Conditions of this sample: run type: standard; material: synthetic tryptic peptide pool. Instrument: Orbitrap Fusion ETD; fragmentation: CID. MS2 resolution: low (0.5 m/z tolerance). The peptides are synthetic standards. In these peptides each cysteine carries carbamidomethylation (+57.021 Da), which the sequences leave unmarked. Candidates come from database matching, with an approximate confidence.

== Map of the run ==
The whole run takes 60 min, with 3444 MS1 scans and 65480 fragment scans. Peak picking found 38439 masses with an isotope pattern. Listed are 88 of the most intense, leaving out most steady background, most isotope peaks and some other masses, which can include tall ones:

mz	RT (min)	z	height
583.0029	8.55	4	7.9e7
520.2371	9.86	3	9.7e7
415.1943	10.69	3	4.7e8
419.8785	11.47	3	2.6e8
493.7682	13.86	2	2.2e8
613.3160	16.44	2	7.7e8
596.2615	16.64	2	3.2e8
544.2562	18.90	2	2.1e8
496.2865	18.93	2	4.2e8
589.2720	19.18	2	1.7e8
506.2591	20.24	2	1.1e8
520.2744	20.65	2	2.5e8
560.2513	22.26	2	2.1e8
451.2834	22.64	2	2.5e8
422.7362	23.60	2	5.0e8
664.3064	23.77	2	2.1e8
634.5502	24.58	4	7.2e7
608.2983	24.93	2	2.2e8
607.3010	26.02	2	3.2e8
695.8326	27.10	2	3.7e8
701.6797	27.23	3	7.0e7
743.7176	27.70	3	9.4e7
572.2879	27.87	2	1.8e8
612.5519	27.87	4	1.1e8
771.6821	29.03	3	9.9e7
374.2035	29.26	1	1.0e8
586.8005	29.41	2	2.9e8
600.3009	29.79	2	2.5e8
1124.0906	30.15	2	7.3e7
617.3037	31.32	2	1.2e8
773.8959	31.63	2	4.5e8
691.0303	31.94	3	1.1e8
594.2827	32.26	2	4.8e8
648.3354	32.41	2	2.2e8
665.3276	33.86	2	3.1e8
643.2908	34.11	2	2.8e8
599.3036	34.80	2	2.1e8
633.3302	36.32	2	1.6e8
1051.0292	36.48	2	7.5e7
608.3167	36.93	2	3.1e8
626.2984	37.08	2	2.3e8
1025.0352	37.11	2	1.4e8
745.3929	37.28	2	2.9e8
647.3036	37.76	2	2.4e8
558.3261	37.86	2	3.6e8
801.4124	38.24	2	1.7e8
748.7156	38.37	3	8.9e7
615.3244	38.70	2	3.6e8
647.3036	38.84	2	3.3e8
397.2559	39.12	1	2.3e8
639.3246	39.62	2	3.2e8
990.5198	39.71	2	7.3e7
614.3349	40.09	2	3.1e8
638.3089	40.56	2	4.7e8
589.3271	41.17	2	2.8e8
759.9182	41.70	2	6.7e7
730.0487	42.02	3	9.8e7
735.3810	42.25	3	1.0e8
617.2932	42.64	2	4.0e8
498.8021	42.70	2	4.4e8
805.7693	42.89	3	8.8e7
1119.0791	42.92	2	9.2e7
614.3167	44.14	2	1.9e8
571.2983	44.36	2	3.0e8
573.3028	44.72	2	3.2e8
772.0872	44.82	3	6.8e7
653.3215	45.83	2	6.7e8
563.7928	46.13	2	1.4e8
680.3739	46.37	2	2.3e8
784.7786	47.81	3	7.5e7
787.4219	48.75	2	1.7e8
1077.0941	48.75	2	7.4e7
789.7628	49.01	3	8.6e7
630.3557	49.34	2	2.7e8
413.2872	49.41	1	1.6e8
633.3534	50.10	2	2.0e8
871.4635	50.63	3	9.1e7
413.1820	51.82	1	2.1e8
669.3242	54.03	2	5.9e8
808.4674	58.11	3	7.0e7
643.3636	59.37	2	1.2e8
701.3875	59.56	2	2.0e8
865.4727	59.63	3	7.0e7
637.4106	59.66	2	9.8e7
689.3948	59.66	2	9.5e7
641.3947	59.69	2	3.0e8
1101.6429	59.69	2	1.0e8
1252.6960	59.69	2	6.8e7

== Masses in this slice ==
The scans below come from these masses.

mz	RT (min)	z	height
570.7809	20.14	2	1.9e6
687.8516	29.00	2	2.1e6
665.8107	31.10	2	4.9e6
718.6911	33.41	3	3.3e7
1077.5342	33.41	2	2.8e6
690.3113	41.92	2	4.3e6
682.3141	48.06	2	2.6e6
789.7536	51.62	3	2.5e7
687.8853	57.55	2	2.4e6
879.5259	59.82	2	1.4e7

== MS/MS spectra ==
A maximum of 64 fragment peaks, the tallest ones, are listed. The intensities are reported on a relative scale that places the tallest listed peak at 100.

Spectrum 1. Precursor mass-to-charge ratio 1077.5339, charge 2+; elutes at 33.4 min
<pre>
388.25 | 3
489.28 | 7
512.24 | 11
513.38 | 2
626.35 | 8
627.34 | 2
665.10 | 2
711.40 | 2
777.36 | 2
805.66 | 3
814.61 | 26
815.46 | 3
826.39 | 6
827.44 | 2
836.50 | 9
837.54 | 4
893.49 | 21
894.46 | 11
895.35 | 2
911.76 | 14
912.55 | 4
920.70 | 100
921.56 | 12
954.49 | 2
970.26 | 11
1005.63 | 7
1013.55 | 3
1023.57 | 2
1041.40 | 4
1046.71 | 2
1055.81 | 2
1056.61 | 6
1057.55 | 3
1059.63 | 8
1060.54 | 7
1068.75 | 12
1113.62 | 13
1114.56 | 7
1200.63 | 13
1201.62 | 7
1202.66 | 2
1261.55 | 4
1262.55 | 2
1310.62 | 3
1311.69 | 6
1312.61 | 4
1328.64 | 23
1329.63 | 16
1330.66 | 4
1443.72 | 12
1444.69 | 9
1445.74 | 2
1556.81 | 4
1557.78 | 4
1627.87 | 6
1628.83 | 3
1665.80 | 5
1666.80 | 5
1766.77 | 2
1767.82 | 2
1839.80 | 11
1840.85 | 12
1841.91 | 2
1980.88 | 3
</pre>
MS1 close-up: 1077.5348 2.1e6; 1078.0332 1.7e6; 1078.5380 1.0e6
Likeliest peptide: SGAVPDALDQSGYGPLHTAAAR
Est. probability: 99%
Peaks accounted for: 920.70 y(18)²⁺, 814.61 y(16)²⁺, 1328.64 y(13), 893.49 y(9), 1329.63 y(13) 13C, 911.76 y(18)-H2O²⁺, 1200.63 y(12), 1113.62 y(11), 1443.72 y(14), 1068.75 precursor-H2O²⁺, 1840.85 y(18) 13C, 894.46 y(9) 13C, 970.26 y(19)²⁺, 1839.80 y(18), 1444.69 y(14) 13C, 836.50 y(8), 626.35 y(6), 1005.63 y(20)²⁺, 1114.56 y(11) 13C, 1201.62 y(12) 13C, 489.28 y(5), 1311.69 y(13)-NH3, 826.39 b(9), 1056.61 y(10), 1627.87 y(16), 1665.80 b(17), 1666.80 b(17) 13C, 837.54 y(8) 13C, 1261.55 b(13), 1312.61 y(13)-NH3 13C, 1556.81 y(15), 1041.40 b(11), 1557.78 y(15) 13C, 1628.83 y(16) 13C, 1013.55 a(11), 1057.55 y(10) 13C, 1310.62 y(13)-H2O, 388.25 y(4), 827.44 b(9) 13C, 1262.55 b(13) 13C, 711.40 b(8), 627.34 y(6) 13C, 1023.57 b(11)-H2O, 954.49 b(10), 1767.82 b(18) 13C, 1766.77 b(18)

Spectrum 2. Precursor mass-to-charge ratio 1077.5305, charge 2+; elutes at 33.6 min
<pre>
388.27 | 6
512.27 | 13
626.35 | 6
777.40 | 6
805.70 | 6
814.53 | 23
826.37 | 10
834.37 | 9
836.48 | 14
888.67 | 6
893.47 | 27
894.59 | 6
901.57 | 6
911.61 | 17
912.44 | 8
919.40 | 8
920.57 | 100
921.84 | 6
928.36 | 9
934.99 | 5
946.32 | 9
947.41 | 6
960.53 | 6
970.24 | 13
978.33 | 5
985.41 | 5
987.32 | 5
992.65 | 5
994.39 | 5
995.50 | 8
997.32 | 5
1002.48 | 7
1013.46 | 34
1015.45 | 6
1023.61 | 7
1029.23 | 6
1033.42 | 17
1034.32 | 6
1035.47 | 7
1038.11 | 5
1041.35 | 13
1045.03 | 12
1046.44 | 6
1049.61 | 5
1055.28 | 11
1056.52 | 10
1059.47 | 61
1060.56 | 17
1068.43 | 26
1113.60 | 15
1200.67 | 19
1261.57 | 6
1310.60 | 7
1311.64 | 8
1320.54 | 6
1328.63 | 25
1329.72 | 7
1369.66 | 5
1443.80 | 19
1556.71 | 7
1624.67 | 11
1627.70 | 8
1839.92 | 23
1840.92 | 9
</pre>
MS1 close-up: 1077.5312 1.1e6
Same precursor as scan 1 and at about the same time. Recurring here: scan 1's y(13), y(14), y(15), y(16), y(16)²⁺, y(18), y(18)²⁺ and y(19)²⁺.
Likeliest peptide: SGAVPDALDQSGYGPLHTAAAR
Est. probability: 99%
Peaks accounted for: 920.57 y(18)²⁺, 1013.46 a(11), 893.47 y(9), 1068.43 precursor-H2O²⁺, 1328.63 y(13), 814.53 y(16)²⁺, 1839.92 y(18), 1443.80 y(14), 1200.67 y(12), 911.61 y(18)-H2O²⁺, 1113.60 y(11), 836.48 y(8), 1041.35 b(11), 970.24 y(19)²⁺, 826.37 b(9), 1056.52 y(10), 1840.92 y(18) 13C, 1311.64 y(13)-NH3, 919.40 b(19)²⁺, 1627.70 y(16), 1329.72 y(13) 13C, 1310.60 y(13)-H2O, 1556.71 y(15), 1261.57 b(13), 626.35 y(6), 894.59 y(9) 13C, 388.27 y(4)

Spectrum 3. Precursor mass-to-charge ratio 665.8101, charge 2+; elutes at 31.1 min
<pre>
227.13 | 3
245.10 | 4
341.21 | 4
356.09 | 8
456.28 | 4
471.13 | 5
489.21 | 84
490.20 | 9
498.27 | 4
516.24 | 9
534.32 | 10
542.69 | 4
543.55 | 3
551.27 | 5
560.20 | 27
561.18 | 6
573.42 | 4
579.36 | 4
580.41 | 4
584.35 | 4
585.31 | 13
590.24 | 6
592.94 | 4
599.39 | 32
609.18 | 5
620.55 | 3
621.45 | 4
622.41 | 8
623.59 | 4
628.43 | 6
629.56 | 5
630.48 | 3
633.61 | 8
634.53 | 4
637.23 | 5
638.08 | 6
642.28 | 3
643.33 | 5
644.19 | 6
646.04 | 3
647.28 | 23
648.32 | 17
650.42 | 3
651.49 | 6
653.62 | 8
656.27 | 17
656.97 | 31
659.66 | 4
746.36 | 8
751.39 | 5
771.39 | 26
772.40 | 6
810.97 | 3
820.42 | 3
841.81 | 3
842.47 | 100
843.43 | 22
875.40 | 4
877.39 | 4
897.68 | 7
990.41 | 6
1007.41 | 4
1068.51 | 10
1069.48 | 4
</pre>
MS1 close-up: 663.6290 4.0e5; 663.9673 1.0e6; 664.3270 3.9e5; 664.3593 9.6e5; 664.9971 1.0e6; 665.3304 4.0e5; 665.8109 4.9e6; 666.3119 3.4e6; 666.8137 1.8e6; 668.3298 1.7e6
Likeliest peptide: KVIDEWAPEED
Est. probability: 99%
Peaks accounted for: 842.47 b(7), 489.21 y(4), 599.39 b(10)²⁺, 656.97 precursor-H2O²⁺, 560.20 y(5), 771.39 b(6), 843.43 b(7) 13C, 585.31 b(5), 1068.51 b(9), 490.20 y(4) 13C, 746.36 y(6), 772.40 b(6) 13C, 561.18 y(5) 13C, 990.41 y(8), 471.13 y(4)-H2O, 245.10 y(2)-H2O, 456.28 b(4), 875.40 y(7), 341.21 b(3), 1069.48 b(9) 13C

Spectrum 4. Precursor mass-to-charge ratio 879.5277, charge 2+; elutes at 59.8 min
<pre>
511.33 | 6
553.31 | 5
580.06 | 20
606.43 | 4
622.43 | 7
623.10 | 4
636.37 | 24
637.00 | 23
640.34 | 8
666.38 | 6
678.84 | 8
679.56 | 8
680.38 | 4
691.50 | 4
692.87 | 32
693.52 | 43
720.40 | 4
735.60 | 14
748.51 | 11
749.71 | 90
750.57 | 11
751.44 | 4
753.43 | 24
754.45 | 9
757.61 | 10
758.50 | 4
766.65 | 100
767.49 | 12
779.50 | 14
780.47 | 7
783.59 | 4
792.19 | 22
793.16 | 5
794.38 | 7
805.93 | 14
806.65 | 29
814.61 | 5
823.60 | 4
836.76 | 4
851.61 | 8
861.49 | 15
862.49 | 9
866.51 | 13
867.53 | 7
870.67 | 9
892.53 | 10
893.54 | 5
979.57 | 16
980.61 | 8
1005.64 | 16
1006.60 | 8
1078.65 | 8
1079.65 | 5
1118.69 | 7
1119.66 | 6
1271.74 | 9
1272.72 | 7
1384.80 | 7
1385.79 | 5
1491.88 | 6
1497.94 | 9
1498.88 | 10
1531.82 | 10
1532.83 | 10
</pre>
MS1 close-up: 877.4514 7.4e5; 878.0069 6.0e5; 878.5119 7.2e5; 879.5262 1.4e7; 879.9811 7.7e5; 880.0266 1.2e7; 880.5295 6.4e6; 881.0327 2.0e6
Likeliest peptide: LLPDQLVLLLEHLLE
Est. probability: 99%
Peaks accounted for: 766.65 y(13)²⁺, 749.71 b(13)²⁺, 692.87 b(12)²⁺, 753.43 y(6), 1005.64 b(9), 979.57 y(8), 779.50 b(7), 866.51 y(7), 1532.83 y(13) 13C, 1531.82 y(13), 892.53 b(8), 1498.88 b(13) 13C, 757.61 y(13)-H2O²⁺, 754.45 y(6) 13C, 870.67 precursor-H2O²⁺, 1497.94 b(13), 980.61 y(8) 13C, 640.34 y(5), 1078.65 y(9), 1006.60 b(9) 13C, 622.43 y(5)-H2O, 1384.80 b(12), 867.53 y(7) 13C, 780.47 b(7) 13C, 1118.69 b(10), 511.33 y(4), 1119.66 b(10) 13C, 893.54 b(8) 13C, 1385.79 b(12) 13C, 1079.65 y(9) 13C, 680.38 b(6)

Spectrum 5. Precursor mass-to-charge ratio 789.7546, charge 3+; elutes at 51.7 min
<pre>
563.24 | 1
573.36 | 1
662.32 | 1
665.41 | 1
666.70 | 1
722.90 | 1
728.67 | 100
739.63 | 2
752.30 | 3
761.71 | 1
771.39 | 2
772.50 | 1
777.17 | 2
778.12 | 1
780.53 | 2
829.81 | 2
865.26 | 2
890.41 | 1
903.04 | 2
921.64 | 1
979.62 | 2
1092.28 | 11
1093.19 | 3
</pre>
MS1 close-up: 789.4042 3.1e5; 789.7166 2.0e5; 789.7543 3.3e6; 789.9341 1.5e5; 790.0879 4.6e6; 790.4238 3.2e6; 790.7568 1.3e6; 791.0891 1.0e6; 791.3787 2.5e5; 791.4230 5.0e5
Likeliest peptide: LAPEDLANLTALRVLDVGGNCR
Est. probability: 90%
Peaks accounted for: 728.67 y(20)³⁺, 1092.28 y(20)²⁺, 752.30 y(21)³⁺

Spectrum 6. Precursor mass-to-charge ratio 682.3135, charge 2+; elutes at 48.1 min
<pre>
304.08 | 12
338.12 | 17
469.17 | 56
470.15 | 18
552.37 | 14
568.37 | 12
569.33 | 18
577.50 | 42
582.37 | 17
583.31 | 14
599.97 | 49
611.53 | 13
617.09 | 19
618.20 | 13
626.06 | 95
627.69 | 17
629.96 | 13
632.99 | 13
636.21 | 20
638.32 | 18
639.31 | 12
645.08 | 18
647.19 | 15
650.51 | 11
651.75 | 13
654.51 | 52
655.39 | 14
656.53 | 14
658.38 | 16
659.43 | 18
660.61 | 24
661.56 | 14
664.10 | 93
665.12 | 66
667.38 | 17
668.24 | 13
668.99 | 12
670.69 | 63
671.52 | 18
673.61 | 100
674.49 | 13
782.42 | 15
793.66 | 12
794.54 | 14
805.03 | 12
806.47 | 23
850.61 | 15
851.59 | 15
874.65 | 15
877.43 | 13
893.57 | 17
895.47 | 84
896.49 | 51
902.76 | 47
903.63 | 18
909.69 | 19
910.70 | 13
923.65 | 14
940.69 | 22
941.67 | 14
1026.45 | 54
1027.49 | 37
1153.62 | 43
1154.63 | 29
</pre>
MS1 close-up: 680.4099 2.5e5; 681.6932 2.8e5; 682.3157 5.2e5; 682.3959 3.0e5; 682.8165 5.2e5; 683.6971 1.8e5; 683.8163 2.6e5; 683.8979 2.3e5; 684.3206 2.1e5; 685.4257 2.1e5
Likeliest peptide: DLDSHTLIMGDF
Est. probability: 99%
Peaks accounted for: 673.61 precursor-H2O²⁺, 895.47 b(8), 469.17 y(4), 1026.45 b(9), 896.49 b(8) 13C, 599.97 b(11)²⁺, 1027.49 b(9) 13C, 470.15 y(4) 13C, 338.12 y(3), 582.37 y(5), 782.42 b(7), 877.43 b(8)-H2O, 568.37 b(5) or y(10)²⁺

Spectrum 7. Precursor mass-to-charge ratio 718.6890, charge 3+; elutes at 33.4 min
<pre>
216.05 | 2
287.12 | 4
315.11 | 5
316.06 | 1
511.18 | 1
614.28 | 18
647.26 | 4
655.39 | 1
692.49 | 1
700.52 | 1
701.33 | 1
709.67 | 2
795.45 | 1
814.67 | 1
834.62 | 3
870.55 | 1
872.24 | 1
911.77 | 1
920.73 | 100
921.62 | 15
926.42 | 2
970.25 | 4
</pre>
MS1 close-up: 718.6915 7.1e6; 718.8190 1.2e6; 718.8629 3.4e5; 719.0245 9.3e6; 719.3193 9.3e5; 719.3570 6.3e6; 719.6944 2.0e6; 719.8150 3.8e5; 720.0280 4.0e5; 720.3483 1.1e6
Likeliest peptide: SGAVPDALDQSGYGPLHTAAAR
Est. probability: 60%
Peaks accounted for: 920.73 y(18)²⁺, 614.28 y(18)³⁺, 315.11 b(4), 647.26 y(19)³⁺, 970.25 y(19)²⁺, 287.12 a(4), 216.05 b(3), 926.42 a(10)

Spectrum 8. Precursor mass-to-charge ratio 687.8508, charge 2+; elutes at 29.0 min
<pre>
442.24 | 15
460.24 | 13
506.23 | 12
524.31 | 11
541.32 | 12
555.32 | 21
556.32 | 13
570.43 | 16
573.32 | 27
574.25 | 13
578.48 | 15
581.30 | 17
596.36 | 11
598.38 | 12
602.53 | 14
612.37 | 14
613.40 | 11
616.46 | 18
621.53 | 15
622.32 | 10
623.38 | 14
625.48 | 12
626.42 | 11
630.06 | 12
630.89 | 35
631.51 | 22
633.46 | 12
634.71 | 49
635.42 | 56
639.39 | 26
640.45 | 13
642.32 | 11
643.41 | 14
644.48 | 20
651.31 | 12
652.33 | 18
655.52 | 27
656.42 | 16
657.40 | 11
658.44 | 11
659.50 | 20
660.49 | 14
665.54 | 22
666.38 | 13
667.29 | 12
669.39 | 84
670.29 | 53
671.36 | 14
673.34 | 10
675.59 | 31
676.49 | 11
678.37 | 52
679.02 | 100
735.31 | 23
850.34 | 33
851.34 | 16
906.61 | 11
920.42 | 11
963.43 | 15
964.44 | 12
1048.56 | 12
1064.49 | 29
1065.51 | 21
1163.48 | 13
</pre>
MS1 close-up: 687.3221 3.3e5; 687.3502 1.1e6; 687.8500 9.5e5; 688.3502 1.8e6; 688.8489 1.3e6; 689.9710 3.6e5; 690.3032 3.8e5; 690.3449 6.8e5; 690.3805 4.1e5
Likeliest peptide: unidentified

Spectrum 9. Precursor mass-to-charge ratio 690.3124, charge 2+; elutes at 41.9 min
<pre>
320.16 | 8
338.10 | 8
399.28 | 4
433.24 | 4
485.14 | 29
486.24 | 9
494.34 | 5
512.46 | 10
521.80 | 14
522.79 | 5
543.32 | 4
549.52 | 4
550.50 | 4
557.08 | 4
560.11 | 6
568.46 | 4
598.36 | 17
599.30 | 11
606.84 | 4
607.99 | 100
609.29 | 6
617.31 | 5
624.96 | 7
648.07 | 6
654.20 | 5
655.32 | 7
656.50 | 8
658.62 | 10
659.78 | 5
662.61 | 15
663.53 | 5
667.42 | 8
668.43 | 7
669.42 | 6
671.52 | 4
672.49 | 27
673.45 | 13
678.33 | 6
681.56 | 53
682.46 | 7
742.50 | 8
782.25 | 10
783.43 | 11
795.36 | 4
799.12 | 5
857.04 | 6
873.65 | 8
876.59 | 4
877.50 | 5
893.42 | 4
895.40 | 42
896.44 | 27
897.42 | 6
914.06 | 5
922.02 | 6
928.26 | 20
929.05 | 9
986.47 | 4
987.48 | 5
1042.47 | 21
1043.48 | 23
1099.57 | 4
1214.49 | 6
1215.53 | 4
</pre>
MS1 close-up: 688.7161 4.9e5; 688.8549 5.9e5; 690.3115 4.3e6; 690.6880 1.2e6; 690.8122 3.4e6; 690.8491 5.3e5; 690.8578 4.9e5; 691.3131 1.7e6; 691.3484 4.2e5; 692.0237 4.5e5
Against scan 6, this peptide measures about 16.00 Da heavier. The peaks in common include that scan's b(7), b(8) and y(3). Moved by the same mass, divided by the ion's charge: scan 6's b(9) to 1042.47, b(11)²⁺ to 607.99, y(4) to 485.14, y(5) to 598.36.
Likeliest peptide: DLDSHTLIM[+15.9949]GDF
Est. probability: 99%
Peaks accounted for: 607.99 b(11)²⁺, 681.56 precursor-H2O²⁺, 895.40 b(8), 485.14 y(4), 896.44 b(8) 13C, 1042.47 b(9), 598.36 y(5), 521.80 b(9)²⁺, 782.25 b(7), 486.24 y(4) 13C, 338.10 y(3), 320.16 y(3)-H2O, 1214.49 b(11), 877.50 b(8)-H2O, 1099.57 b(10), 1215.53 b(11) 13C

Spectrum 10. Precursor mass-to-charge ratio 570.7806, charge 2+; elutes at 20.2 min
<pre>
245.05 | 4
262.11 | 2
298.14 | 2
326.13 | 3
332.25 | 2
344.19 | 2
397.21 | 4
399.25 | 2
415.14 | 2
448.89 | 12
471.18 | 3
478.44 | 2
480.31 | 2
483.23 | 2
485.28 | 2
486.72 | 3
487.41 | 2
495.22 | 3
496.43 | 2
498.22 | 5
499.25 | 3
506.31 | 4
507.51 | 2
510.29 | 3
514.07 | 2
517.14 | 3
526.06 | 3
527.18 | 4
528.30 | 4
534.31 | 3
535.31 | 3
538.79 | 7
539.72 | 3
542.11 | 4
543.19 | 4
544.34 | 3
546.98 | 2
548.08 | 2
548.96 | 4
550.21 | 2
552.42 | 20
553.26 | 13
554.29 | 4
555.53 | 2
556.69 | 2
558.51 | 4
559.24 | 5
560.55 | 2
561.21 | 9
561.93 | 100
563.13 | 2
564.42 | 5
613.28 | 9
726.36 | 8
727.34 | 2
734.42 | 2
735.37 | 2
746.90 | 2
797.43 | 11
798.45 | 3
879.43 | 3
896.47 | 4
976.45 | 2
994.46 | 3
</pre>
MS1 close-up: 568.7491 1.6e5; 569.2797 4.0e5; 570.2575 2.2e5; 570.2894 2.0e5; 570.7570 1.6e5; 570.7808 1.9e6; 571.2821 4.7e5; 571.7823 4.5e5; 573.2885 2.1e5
Likeliest peptide: EDVALDHVDK
Est. probability: 99%
Peaks accounted for: 561.93 precursor-H2O²⁺, 448.89 y(8)²⁺, 797.43 y(7), 613.28 y(5), 726.36 y(6), 498.22 y(4), 397.21 b(4)-H2O, 528.30 b(5), 245.05 b(2), 896.47 y(8), 798.45 y(7) 13C, 510.29 b(5)-H2O, 326.13 b(3)-H2O, 727.34 y(6) 13C, 976.45 b(9)-H2O, 480.31 y(4)-H2O, 262.11 y(2), 415.14 b(4)

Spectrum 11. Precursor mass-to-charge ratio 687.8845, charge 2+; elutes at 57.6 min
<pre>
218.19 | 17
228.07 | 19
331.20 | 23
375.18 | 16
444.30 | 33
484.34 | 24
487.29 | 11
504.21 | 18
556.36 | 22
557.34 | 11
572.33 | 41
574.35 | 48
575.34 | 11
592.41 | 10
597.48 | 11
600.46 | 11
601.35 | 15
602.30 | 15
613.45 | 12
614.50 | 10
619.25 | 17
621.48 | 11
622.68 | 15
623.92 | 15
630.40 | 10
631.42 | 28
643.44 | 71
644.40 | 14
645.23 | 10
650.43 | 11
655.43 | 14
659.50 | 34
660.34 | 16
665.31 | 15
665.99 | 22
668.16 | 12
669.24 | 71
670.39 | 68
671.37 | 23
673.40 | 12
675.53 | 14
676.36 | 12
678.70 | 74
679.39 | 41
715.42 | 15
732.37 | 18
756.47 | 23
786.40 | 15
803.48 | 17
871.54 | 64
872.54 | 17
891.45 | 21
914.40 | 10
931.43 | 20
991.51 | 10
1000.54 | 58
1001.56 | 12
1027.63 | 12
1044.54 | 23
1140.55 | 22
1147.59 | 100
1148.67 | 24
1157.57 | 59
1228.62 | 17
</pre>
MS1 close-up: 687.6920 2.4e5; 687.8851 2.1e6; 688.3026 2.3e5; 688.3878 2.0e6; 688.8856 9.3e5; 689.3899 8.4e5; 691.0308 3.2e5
Likeliest peptide: LNFEDLAQLLAK
Est. probability: 99%
Peaks accounted for: 1147.59 y(10), 678.70 precursor-H2O²⁺, 643.44 y(6), 871.54 y(8), 1157.57 b(10), 1000.54 y(9), 574.35 y(10)²⁺, 572.33 y(5), 444.30 y(4), 631.42 y(11)²⁺, 1148.67 y(10) 13C, 756.47 y(7), 1044.54 b(9), 331.20 y(3), 1140.55 b(10)-NH3, 931.43 b(8), 228.07 b(2), 504.21 b(4), 732.37 b(6), 619.25 b(5), 872.54 y(8) 13C, 218.19 y(2), 1228.62 b(11), 803.48 b(7), 375.18 b(3), 602.30 b(5)-NH3, 786.40 b(7)-NH3, 644.40 y(6) 13C, 1001.56 y(9) 13C, 487.29 b(4)-NH3, 914.40 b(8)-NH3

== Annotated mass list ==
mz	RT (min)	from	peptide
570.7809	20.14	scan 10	EDVALDHVDK
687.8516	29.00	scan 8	unknown
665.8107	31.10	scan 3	KVIDEWAPEED
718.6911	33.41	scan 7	SGAVPDALDQSGYGPLHTAAAR (uncertain)
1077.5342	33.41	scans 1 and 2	SGAVPDALDQSGYGPLHTAAAR
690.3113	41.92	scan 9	DLDSHTLIM[+15.9949]GDF
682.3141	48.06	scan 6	DLDSHTLIMGDF
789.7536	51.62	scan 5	LAPEDLANLTALRVLDVGGNCR
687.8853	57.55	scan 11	LNFEDLAQLLAK
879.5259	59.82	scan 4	LLPDQLVLLLEHLLE